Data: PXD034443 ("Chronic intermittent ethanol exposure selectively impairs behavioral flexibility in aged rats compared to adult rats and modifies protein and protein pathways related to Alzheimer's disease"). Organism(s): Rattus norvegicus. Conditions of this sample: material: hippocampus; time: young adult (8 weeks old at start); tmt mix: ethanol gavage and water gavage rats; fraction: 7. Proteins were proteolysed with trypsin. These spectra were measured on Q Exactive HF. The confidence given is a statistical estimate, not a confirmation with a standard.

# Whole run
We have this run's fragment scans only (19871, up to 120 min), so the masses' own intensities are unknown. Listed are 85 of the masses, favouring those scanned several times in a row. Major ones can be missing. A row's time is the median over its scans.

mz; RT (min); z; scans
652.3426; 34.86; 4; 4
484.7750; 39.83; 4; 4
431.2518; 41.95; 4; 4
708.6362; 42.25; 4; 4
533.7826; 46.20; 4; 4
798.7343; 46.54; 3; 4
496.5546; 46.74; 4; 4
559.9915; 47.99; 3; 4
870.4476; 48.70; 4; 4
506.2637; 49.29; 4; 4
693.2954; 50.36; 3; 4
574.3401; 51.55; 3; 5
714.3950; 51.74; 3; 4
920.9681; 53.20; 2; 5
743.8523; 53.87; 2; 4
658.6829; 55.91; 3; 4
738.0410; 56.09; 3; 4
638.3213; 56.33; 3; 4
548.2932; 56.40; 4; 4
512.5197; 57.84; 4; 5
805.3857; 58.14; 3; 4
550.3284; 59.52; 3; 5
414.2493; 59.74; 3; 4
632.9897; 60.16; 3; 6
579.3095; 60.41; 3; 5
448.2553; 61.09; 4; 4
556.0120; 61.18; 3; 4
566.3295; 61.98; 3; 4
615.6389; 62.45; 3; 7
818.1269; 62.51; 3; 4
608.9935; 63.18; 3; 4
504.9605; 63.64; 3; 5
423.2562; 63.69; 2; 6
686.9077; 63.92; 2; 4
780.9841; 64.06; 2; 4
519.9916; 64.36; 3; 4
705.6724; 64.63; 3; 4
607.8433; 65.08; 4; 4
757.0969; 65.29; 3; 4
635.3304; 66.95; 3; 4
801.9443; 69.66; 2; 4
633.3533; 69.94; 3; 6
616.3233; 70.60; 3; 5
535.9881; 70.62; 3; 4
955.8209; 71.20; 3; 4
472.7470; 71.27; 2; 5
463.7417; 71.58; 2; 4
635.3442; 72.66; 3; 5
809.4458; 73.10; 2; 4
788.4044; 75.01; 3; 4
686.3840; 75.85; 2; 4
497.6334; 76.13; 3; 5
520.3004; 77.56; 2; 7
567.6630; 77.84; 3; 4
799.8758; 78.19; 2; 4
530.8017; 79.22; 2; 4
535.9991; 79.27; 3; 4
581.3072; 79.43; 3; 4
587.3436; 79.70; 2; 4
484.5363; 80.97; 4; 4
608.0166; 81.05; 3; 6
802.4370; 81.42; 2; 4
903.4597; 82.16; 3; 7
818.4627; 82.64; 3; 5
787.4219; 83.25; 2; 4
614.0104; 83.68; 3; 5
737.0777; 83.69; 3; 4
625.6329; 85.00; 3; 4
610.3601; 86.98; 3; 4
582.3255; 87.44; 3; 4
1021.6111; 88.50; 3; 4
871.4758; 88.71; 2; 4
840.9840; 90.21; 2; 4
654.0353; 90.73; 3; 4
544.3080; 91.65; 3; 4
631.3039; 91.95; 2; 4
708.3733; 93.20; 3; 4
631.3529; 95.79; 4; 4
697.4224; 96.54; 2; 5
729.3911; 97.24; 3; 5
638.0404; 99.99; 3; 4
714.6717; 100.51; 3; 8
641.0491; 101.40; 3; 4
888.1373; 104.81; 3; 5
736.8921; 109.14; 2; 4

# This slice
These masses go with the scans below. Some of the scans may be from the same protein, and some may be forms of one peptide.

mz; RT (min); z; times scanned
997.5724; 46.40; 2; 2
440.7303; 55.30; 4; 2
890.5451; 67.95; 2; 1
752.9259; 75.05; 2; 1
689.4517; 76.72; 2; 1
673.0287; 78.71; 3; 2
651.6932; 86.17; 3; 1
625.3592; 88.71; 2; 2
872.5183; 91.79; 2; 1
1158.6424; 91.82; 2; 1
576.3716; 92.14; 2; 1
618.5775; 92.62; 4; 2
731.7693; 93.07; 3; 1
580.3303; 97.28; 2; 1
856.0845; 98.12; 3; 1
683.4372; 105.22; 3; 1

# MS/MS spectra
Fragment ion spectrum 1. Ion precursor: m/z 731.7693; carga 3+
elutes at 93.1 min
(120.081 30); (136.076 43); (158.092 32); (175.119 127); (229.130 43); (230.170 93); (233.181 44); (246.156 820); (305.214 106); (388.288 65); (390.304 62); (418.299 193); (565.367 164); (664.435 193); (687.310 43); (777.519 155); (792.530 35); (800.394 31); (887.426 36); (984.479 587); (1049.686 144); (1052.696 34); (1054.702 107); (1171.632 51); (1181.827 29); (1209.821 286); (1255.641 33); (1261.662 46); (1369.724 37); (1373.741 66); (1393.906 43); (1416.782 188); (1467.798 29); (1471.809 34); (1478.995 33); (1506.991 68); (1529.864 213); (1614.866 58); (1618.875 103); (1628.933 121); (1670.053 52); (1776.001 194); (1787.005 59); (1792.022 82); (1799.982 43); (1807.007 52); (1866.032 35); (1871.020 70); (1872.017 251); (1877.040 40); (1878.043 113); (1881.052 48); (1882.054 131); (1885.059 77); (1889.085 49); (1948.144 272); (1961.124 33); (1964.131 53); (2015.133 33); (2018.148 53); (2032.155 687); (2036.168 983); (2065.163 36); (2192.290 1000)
Peaks accounted for: y1 (175.119); y2 (246.156); y5 (687.310); y6 (800.394); y7 (887.426); y8 (984.479); y9 (1416.782); y10 (1529.864); y11 (1628.933); y12 (1776.001); b1 (418.299); b2 (565.367); b3 (664.435); b4 (777.519); b5 (1209.821); b7 (1393.906); b8 (1506.991); b9 (1670.053); b11 (1948.144); y1-NH3 (158.092); y2-NH3 (229.130); a1 (390.304); a5 (1181.827); a8 (1478.995); int FVIK(tmtpro) (792.530); F immonium (120.081); Y immonium (136.076); intact tag (305.214)
Likeliest peptide: (tmtpro)-LFVIK(tmtpro)PSLYYDAR, almost certain
From: NADH dehydrogenase [ubiquinone] 1 beta subcomplex subunit 5, mitochondrial (Ndufb5, D4A565)

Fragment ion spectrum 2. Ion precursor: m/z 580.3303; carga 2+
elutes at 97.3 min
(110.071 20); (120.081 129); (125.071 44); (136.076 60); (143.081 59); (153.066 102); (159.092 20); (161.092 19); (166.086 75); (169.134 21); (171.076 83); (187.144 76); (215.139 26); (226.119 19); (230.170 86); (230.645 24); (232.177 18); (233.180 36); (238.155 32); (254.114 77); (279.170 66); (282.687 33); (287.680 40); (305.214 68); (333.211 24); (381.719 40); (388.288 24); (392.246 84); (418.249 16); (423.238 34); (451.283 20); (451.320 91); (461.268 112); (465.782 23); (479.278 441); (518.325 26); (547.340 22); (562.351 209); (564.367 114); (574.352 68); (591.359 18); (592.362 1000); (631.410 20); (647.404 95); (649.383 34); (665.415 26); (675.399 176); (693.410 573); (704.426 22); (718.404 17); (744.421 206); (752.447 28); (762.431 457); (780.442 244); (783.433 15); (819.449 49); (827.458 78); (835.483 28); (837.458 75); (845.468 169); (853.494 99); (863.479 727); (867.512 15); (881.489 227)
Peaks accounted for: y1 (166.086); y2 (279.170); b1 (392.246); b2 (479.278); b3 (592.362); b4 (693.410); b5 (780.442); b6 (881.489); b2-H2O (461.268); b3-H2O (574.352); b4-H2O (675.399); b5-H2O (762.431); b6-H2O (863.479); a2 (451.283); a3 (564.367); a4 (665.415); a5 (752.447); a6 (853.494); int LT-CO (187.144); int LT (215.139); F immonium (120.081); intact tag (305.214)
Likeliest peptide: (tmtpro)-SSLTSTIF, almost certain
From: Tenascin-R (Tnr, Q05546)

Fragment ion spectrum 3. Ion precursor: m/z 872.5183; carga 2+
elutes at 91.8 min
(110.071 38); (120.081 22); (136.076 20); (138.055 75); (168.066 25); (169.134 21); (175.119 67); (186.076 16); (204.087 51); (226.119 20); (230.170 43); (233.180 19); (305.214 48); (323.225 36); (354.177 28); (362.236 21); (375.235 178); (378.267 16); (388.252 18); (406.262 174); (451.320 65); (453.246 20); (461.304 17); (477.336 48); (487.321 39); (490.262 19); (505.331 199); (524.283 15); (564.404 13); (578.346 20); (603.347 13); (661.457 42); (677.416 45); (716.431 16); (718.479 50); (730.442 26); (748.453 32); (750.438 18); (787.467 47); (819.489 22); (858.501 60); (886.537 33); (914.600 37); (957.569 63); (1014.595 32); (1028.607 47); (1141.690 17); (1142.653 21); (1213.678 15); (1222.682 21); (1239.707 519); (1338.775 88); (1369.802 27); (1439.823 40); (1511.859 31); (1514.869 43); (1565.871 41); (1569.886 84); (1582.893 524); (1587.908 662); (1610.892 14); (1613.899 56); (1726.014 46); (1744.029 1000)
Peaks accounted for: y1 (175.119); y3 (375.235); y4 (490.262); y5 (603.347); y6 (716.431); y7 (787.467); y8 (886.537); y9 (1014.595); y10 (1142.653); y11 (1239.707); y12 (1338.775); b1 (406.262); b2 (505.331); b4 (730.442); b5 (858.501); b6 (957.569); b7 (1028.607); b8 (1141.690); b10 (1369.802); y11-NH3 (1222.682); b2-H2O (487.321); a1 (378.267); a2 (477.336); parent (1744.029); int PQQ (354.177); int VPQQ (453.246); int PQQVA (524.283); intact tag (305.214)
Likeliest peptide: (tmtpro)-TVPQQVALLDSLR, almost certain
From: WD repeat and FYVE domain-containing protein 3 (Wdfy3, A0A8I6A7K7)

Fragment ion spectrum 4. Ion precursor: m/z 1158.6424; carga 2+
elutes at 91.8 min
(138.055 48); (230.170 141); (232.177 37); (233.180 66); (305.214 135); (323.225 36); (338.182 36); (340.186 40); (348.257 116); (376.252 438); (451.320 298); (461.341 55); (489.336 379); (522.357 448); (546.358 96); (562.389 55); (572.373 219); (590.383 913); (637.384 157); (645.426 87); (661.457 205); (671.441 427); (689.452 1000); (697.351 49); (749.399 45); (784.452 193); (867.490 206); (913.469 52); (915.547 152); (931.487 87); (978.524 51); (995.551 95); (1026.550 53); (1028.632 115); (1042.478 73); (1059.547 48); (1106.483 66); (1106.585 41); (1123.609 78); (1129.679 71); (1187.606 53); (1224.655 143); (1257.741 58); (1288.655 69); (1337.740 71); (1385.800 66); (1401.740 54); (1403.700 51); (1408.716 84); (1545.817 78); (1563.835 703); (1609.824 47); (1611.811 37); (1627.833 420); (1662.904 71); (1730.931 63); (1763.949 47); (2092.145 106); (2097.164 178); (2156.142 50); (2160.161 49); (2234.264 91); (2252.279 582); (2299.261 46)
Peaks accounted for: y1 (451.320); y2 (522.357); y3 (637.384); y4 (784.452); y5 (931.487); y6 (1059.547); y7 (1187.606); y8 (1288.655); y9 (1401.740); y11 (1627.833); b1 (376.252); b2 (489.336); b3 (590.383); b4 (689.452); b6 (915.547); b7 (1028.632); b8 (1129.679); b9 (1257.741); b10 (1385.800); y5-CH4SO (867.490); y6-CH4SO (995.551); y7-CH4SO (1123.609); y8-CH4SO (1224.655); y9-CH4SO (1337.740); y11-CH4SO (1563.835); y11-H2O (1609.824); y12-CH4SO (1662.904); y13-CH4SO (1763.949); b3-H2O (572.373); b4-H2O (671.441); b13-CH4SO (1730.931); a1 (348.257); a2 (461.341); a3 (562.389); a4 (661.457); int PEL (340.186); int PELTQQ (697.351); intact tag (305.214)
Likeliest peptide: (tmtpro)-ALTVPELTQQM(ox)FDAK(tmtpro), almost certain
From: Tubulin beta-4B chain (Tubb4b, Q6P9T8) (or a close relative)

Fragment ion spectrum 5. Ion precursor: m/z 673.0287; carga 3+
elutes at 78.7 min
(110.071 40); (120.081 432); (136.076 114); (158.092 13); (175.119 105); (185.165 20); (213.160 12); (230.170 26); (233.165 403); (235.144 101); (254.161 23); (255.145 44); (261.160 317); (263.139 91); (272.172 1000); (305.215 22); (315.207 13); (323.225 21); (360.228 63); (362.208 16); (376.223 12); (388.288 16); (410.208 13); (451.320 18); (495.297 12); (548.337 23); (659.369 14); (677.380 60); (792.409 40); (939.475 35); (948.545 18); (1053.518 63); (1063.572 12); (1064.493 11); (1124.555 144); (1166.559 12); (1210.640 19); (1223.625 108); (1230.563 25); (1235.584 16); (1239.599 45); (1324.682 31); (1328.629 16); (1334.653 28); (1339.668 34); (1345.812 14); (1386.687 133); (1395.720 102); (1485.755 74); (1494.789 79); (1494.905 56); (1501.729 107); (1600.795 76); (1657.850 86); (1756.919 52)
Peaks accounted for: y1 (175.119); y2 (272.172); y5 (948.545); y6 (1063.572); y7 (1210.640); y8 (1324.682); y9 (1395.720); y10 (1494.789); y11 (1657.850); y12 (1756.919); b2 (261.160); b3 (360.228); y1-NH3 (158.092); y2-H2O (254.161); y2-NH3 (255.145); a2 (233.165); int LV-CO (185.165); int LV (213.160); int VY-CO (235.144); int VY (263.139); int VYV (362.208); int LVY (376.223); int K(tmtpro)D (548.337); int DEK(tmtpro)-H2O (659.369); int DEK(tmtpro) (677.380); int DEK(tmtpro)D (792.409); F immonium (120.081); Y immonium (136.076); intact tag (305.215)
Likeliest peptide: FLVYVANFDEK(tmtpro)DPR, almost certain
From: Rab GDP dissociation inhibitor beta (Gdi2, P50399)

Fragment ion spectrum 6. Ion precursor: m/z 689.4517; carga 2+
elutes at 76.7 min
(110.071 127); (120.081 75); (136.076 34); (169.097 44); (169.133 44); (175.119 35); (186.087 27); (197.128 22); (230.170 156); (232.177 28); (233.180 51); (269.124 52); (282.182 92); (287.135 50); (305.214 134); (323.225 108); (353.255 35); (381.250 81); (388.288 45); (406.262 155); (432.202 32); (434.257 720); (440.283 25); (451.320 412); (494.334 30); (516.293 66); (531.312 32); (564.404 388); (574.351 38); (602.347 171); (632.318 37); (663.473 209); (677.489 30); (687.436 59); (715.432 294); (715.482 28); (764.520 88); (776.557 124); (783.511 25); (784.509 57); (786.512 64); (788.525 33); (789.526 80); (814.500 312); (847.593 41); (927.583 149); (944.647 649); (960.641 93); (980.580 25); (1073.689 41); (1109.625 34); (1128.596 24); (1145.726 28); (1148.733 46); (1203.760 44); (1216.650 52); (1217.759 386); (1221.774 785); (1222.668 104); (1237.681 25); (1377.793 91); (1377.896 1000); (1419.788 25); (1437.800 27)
Peaks accounted for: y1 (451.320); y2 (564.404); y3 (663.473); y4 (776.557); y5 (847.593); y6 (944.647); b1 (434.257); b2 (531.312); b3 (602.347); b4 (715.432); b5 (814.500); b6 (927.583); a1 (406.262); a3 (574.351); a4 (687.436); parent (1377.896); int PA (169.097); int PAL (282.182); int PALV (381.250); int PALVL (494.334); intact tag (305.214)
Likeliest peptide: (tmtpro)-EPALVLK(tmtpro), almost certain
From: protein-tyrosine-phosphatase (Ptprj, A0A0G2JXZ9)

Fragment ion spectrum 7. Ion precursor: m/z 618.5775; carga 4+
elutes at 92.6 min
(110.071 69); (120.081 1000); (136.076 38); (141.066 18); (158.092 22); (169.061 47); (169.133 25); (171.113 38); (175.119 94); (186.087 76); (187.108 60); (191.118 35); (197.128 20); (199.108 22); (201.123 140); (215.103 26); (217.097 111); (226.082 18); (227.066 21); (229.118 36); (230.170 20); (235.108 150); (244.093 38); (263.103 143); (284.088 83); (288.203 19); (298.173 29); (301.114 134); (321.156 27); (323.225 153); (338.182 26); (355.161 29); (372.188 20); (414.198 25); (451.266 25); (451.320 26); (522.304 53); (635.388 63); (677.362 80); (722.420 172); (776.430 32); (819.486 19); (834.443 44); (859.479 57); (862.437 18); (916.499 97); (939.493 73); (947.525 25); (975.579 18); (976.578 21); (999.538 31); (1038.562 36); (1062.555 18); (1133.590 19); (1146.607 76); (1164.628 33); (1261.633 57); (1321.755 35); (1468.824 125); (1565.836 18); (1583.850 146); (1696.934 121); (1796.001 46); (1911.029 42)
Peaks accounted for: y1 (175.119); y2 (338.182); y3 (451.266); y4 (522.304); y5 (635.388); y6 (722.420); y7 (859.479); y8 (916.499); y1-NH3 (158.092); y2-NH3 (321.156); y9-H2O (999.538); y10-H2O (1146.607); y11-H2O (1261.633); int LG (171.113); int GQ (186.087); int DV-CO (187.108); int SL (201.123); int DV (215.103); int DL (229.118); int DF-CO (235.108); int QD (244.093); int DF (263.103); int GQD (301.114); int DLGQ (414.198); H immonium (110.071); F immonium (120.081); Y immonium (136.076)
Likeliest peptide: (tmtpro)-FDLGQDVIDFTGHSLALYR, almost certain
From: Rab GDP dissociation inhibitor beta (Gdi2, P50399)

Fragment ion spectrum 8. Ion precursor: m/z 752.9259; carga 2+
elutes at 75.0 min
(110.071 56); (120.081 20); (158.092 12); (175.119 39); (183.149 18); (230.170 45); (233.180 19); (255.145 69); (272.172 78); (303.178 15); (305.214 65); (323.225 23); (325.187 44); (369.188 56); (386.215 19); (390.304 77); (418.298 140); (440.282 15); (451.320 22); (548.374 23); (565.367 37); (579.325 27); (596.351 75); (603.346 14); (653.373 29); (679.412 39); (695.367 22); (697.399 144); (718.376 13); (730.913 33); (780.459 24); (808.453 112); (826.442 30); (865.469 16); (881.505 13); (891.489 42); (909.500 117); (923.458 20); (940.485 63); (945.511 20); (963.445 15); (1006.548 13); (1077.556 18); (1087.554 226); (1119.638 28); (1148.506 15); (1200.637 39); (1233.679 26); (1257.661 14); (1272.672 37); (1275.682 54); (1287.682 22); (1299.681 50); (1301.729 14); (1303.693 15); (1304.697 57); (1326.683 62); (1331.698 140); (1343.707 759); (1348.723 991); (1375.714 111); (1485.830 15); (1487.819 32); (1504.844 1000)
Peaks accounted for: y1 (175.119); y2 (272.172); y3 (386.215); y5 (596.351); y6 (697.399); y7 (826.442); y8 (940.485); y9 (1087.554); b1 (418.298); b2 (565.367); b3 (679.412); b4 (808.453); b5 (909.500); b6 (1006.548); b7 (1119.638); b8 (1233.679); y1-NH3 (158.092); y2-NH3 (255.145); y3-NH3 (369.188); y5-NH3 (579.325); y8-NH3 (923.458); b5-H2O (891.489); a1 (390.304); a4 (780.459); a5 (881.505); parent (1504.844); int PIN (325.187); F immonium (120.081); intact tag (305.214)
Likeliest peptide: (tmtpro)-IFNETPINPR, almost certain
From: Coatomer subunit gamma (Copg2, A0ABK0L4I3)

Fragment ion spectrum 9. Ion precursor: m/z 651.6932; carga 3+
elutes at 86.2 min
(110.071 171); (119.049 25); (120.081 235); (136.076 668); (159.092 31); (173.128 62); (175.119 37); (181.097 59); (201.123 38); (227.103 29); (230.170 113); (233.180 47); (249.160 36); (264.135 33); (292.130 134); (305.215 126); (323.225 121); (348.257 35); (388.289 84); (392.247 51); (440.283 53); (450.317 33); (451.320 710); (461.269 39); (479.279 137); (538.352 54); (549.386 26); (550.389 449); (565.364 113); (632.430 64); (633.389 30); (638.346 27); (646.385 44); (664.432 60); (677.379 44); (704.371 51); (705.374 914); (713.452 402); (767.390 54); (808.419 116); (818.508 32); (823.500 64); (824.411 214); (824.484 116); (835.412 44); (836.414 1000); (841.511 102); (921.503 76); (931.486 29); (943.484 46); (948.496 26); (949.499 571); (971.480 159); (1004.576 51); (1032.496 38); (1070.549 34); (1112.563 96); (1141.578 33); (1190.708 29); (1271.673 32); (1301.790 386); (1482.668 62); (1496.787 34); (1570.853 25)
Peaks accounted for: y1 (451.320); y2 (550.389); y3 (713.452); y4 (841.511); y5 (1004.576); b1 (392.247); b2 (479.279); b4 (705.374); b5 (836.414); b6 (949.499); b7 (1112.563); y4-H2O (823.500); y4-NH3 (824.484); b2-H2O (461.269); b6-H2O (931.486); a4 (677.379); a5 (808.419); a6 (921.503); int PE (227.103); int YQ-CO (264.135); int YQ (292.130); Y immonium (136.076); intact tag (305.215)
Likeliest peptide: (tmtpro)-SSPEMLYQYVK(tmtpro), almost certain
From: RNA polymerase II-associated protein 3 (Rpap3, Q68FQ7)

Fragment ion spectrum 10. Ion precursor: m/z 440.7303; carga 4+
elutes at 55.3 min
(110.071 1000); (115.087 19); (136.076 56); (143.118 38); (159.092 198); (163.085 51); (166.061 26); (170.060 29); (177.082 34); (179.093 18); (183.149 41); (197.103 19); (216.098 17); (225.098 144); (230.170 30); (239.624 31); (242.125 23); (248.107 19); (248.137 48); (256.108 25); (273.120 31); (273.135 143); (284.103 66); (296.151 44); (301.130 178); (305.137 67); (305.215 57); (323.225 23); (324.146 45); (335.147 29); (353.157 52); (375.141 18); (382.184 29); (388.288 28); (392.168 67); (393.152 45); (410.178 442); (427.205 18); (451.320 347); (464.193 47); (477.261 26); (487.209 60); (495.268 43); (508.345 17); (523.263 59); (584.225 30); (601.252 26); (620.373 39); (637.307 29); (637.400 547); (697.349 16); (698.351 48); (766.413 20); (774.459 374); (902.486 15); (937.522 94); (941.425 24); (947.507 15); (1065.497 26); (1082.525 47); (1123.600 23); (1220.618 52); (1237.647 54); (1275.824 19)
Peaks accounted for: y1 (451.320); y2 (637.400); y3 (774.459); y4 (937.522); y5 (1123.600); y6 (1237.647); b2 (225.098); b3 (353.157); b3++ (177.082); b4 (410.178); b5 (523.263); b6 (637.307); y2-NH3 (620.373); y6-NH3 (1220.618); b3-H2O (335.147); b4-H2O (392.168); b4-NH3 (393.152); a2 (197.103); a4 (382.184); a5 (495.268); int SQ (216.098); int SQG (273.120); int NW-CO (273.135); int HW-CO (296.151); int NW (301.130); int HW (324.146); int NWY (464.193); int WYH (487.209); int NWYH (601.252); H immonium (110.071); Y immonium (136.076); W immonium (159.092); intact tag (305.215)
Likeliest peptide: HSQGINWYHWK(tmtpro), almost certain
From: Tenascin-R (Tnr, Q05546)

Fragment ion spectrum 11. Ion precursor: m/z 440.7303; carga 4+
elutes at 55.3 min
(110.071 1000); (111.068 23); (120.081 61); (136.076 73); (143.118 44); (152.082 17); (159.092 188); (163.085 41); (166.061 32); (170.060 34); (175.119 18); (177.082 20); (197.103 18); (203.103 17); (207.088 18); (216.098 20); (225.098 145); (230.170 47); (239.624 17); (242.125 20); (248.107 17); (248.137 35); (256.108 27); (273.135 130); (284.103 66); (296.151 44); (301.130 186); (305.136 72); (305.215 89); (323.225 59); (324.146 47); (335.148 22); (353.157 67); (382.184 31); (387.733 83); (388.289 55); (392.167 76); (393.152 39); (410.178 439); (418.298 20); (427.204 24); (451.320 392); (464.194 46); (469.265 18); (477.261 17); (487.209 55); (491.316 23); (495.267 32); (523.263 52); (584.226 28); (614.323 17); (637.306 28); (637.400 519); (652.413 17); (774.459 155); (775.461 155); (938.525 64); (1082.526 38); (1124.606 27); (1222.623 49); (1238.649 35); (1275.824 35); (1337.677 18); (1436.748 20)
The same precursor as scan 10 and at about the same time. The peaks in common include that scan's b3, b3++, b4, b5, b6, y1, y2 and y3.
Peaks accounted for: y1 (451.320); y2 (637.400); y3 (774.459); y3++ (387.733); y4++ (469.265); b2 (225.098); b3 (353.157); b3++ (177.082); b4 (410.178); b5 (523.263); b6 (637.306); b2-H2O (207.088); b3-H2O (335.148); b4-H2O (392.167); b4-NH3 (393.152); a2 (197.103); a4 (382.184); a5 (495.267); int SQ (216.098); int NW-CO (273.135); int HW-CO (296.151); int NW (301.130); int HW (324.146); int NWY (464.194); int WYH (487.209); H immonium (110.071); Y immonium (136.076); W immonium (159.092); intact tag (305.215); y3 isotope (775.461)
Likeliest peptide: HSQGINWYHWK(tmtpro), almost certain
From: Tenascin-R (Tnr, Q05546)

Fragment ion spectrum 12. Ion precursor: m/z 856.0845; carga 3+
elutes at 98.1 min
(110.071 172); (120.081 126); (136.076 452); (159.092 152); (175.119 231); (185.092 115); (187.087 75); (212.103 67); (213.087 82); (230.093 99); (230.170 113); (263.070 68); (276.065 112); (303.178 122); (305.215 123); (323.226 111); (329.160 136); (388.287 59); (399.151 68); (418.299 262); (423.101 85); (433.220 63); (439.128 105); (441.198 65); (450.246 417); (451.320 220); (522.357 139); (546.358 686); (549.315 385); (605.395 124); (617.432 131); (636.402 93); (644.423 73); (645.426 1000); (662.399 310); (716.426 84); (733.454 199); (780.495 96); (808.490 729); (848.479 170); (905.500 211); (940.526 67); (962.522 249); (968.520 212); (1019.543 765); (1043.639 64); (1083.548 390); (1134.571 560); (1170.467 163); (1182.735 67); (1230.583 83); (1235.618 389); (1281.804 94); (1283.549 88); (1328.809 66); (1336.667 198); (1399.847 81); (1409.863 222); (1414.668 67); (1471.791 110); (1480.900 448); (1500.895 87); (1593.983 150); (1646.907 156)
Peaks accounted for: y1 (175.119); y2 (303.178); y3 (450.246); y4 (549.315); y5 (662.399); y6 (848.479); y7 (905.500); y8 (962.522); y9 (1019.543); y10 (1134.571); y11 (1235.618); y12 (1336.667); b1 (418.299); b2 (546.358); b3 (645.426); b4 (808.490); b5 (968.520); b6 (1083.548); b7 (1230.583); y3-NH3 (433.220); b9-H2O (1414.668); a3 (617.432); a4 (780.495); a5 (940.526); int DM(ox) (263.070); int C(cam)D (276.065); int C(cam)DM(ox) (423.101); int YC(cam)D (439.128); F immonium (120.081); Y immonium (136.076); W immonium (159.092); intact tag (305.215)
Likeliest peptide: (tmtpro)-LQVYC(cam)DM(ox)TTDGGGWIVFQR, almost certain
From: Tenascin-R (Tnr, Q05546)

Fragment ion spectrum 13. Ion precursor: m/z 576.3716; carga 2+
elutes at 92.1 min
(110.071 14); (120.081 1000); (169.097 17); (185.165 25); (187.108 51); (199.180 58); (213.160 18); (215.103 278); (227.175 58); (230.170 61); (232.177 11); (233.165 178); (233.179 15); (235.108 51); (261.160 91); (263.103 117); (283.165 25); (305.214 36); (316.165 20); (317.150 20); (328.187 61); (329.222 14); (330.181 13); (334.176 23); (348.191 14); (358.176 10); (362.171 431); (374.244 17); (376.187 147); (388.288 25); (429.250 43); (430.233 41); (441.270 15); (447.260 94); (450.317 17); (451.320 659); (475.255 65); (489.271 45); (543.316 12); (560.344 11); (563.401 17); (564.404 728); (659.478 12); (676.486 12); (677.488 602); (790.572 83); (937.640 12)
Peaks accounted for: y1 (451.320); y2 (564.404); y3 (677.488); y4 (790.572); y5 (937.640); b2 (215.103); b3 (362.171); b4 (475.255); y3-H2O (659.478); a2 (187.108); a3 (334.176); a4 (447.260); int IL-CO (199.180); int IL (227.175); int FI-CO (233.165); int DF-CO (235.108); int FI (261.160); int DF (263.103); int FIL (374.244); int DFI (376.187); int DFIL (489.271); F immonium (120.081); intact tag (305.214)
Likeliest peptide: VDFILLK(tmtpro), more likely than not; alternatively VDFIIIK(tmtpro), less likely
From: Tenascin-R (Tnr, Q05546) (or a close relative)

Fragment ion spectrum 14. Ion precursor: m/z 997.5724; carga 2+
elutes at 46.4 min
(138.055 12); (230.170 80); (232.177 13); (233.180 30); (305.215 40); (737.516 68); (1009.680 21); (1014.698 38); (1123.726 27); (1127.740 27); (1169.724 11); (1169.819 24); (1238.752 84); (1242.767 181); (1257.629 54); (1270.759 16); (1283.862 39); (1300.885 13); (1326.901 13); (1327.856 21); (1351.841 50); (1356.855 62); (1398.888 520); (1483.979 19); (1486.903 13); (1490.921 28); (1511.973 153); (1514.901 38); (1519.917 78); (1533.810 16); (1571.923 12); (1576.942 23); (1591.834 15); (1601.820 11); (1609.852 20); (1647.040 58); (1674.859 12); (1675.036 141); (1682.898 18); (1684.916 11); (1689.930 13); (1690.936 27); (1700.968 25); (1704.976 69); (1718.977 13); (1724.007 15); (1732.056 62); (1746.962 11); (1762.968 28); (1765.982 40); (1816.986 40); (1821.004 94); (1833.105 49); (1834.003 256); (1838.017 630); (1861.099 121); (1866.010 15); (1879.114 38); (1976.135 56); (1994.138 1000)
Peaks accounted for: y8 (1257.629); b1 (737.516); b2 (1169.819); b3 (1283.862); b4 (1398.888); b5 (1511.973); b6 (1675.036); b7 (1732.056); b8 (1861.099); a5 (1483.979); a6 (1647.040); a8 (1833.105); parent (1994.138); intact tag (305.215)
Likeliest peptide: (tmtpro)-K(tmtpro)K(tmtpro)NDIYGED, almost certain
From: Rab GDP dissociation inhibitor beta (Gdi2, P50399)

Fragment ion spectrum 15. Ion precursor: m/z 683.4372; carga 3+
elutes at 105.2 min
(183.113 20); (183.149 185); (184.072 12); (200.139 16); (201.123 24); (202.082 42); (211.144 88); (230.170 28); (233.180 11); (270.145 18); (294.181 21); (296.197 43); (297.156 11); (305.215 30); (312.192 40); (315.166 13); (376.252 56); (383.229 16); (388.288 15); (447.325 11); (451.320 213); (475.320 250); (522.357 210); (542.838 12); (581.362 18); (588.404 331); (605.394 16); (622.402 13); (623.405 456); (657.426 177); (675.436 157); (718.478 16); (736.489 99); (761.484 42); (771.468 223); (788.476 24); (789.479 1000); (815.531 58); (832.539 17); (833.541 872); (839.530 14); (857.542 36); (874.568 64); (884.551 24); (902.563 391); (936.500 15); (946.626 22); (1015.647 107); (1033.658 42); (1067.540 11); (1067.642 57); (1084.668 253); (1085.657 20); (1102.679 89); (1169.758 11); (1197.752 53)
Peaks accounted for: y1 (451.320); y2 (522.357); y3 (623.405); y4 (736.489); y5 (833.541); y6 (946.626); y7 (1033.658); b1 (376.252); b2 (475.320); b3 (588.404); b4 (675.436); b5 (789.479); b6 (902.563); b7 (1015.647); b8 (1102.679); y3-H2O (605.394); y4-H2O (718.478); y5-H2O (815.531); b4-H2O (657.426); b5-H2O (771.468); b6-H2O (884.551); b8-H2O (1084.668); b8-NH3 (1085.657); b9-H2O (1197.752); a2 (447.325); a5 (761.484); a6 (874.568); int IS-H2O (183.113); int LP-CO (183.149); int SN-H2O (184.072); int IS (201.123); int SN (202.082); int LP (211.144); int PIT-H2O (294.181); int ISN-H2O (297.156); int PIT (312.192); int ISN (315.166); int PITA (383.229); intact tag (305.215)
Likeliest peptide: (tmtpro)-AVISNILSLPITAK(tmtpro), almost certain
From: Tenascin-R (Tnr, Q05546)

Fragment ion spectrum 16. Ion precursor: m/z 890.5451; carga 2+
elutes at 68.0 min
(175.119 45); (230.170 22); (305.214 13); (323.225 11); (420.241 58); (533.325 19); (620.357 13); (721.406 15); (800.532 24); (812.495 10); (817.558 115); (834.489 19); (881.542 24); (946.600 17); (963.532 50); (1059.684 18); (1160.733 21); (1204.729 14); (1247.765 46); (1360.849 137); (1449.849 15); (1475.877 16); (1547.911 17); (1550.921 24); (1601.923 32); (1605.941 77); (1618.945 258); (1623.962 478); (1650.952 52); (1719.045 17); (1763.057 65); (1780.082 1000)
Peaks accounted for: y1 (175.119); y4 (817.558); y5 (946.600); y6 (1059.684); y7 (1160.733); y8 (1247.765); y9 (1360.849); b1 (420.241); b2 (533.325); b3 (620.357); b4 (721.406); b5 (834.489); b6 (963.532); y4-NH3 (800.532); parent-H2O++ (881.542); parent (1780.082); intact tag (305.214)
Likeliest peptide: (tmtpro)-DISTLEPLK(tmtpro)R, almost certain
From: Acidic leucine-rich nuclear phosphoprotein 32 family member B (Anp32b, Q9EST6)

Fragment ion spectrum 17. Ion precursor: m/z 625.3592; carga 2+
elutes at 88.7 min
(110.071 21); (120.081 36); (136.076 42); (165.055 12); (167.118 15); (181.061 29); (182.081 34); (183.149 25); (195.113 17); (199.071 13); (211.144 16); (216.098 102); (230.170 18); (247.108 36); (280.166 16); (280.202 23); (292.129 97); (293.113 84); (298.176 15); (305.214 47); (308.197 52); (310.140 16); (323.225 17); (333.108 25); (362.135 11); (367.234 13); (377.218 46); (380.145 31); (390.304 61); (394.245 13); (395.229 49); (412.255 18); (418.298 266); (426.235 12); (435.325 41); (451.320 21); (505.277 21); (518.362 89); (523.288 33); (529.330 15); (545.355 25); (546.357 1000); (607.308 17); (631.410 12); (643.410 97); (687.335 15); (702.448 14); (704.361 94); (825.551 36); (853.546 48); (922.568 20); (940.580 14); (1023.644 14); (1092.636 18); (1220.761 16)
Peaks accounted for: y1 (182.081); y2 (310.140); y5 (607.308); y6 (704.361); b1 (418.298); b2 (546.357); b3 (643.410); b5 (853.546); b6 (940.580); y2-H2O (292.129); y2-NH3 (293.113); y3-NH3 (380.145); y6-NH3 (687.335); b2-NH3 (529.330); b6-H2O (922.568); a1 (390.304); a2 (518.362); a5 (825.551); int PP-CO (167.118); int PL-CO (183.149); int PP (195.113); int PL (211.144); int SQ (216.098); int PLS-H2O (280.166); int PLS (298.176); int PPL (308.197); int PPLS (395.229); int PLSQ (426.235); int PPLSQ (523.288); Y immonium (136.076); intact tag (305.214)
Likeliest peptide: (tmtpro)-LQPPLSQY, almost certain
From: Tenascin-R (Tnr, Q05546)

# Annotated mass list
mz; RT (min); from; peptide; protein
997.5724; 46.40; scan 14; (tmtpro)-K(tmtpro)K(tmtpro)NDIYGED; Gdi2
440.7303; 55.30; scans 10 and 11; HSQGINWYHWK(tmtpro); Tnr
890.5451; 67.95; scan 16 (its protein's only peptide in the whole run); (tmtpro)-DISTLEPLK(tmtpro)R; Anp32b (rests on one peptide)
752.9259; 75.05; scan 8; (tmtpro)-IFNETPINPR; Copg2
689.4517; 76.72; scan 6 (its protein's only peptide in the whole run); (tmtpro)-EPALVLK(tmtpro); Ptprj (rests on one peptide)
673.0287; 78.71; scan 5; FLVYVANFDEK(tmtpro)DPR; Gdi2
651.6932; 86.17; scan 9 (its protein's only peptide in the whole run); (tmtpro)-SSPEMLYQYVK(tmtpro); Rpap3 (rests on one peptide)
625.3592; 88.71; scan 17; (tmtpro)-LQPPLSQY; Tnr
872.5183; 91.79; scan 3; (tmtpro)-TVPQQVALLDSLR; Wdfy3
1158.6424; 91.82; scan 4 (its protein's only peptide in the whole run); (tmtpro)-ALTVPELTQQM(ox)FDAK(tmtpro); Tubb4b (or a close relative) (rests on one peptide)
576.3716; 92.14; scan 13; VDFILLK(tmtpro) (I or L uncertain); Tnr (or a close relative)
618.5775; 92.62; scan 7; (tmtpro)-FDLGQDVIDFTGHSLALYR; Gdi2
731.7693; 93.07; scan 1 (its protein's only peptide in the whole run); (tmtpro)-LFVIK(tmtpro)PSLYYDAR; Ndufb5 (rests on one peptide)
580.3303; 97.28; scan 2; (tmtpro)-SSLTSTIF; Tnr
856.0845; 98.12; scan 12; (tmtpro)-LQVYC(cam)DM(ox)TTDGGGWIVFQR; Tnr
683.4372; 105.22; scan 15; (tmtpro)-AVISNILSLPITAK(tmtpro); Tnr

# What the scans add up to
- Scans 2, 10, 11, 12, 13, 15 and 17: 6 peptides of Tenascin-R (Tnr, Q05546). These scans cover residues 396-409, 530-536, 551-558, 1116-1123, 1162-1180 and 1315-1325 of its 1356 residues. 1 of the peptides could also come from a close relative.
- Scans 5, 7 and 14: 3 peptides of Rab GDP dissociation inhibitor beta (Gdi2, P50399). These scans cover residues 143-156, 175-193 and 437-445 of its 445 residues.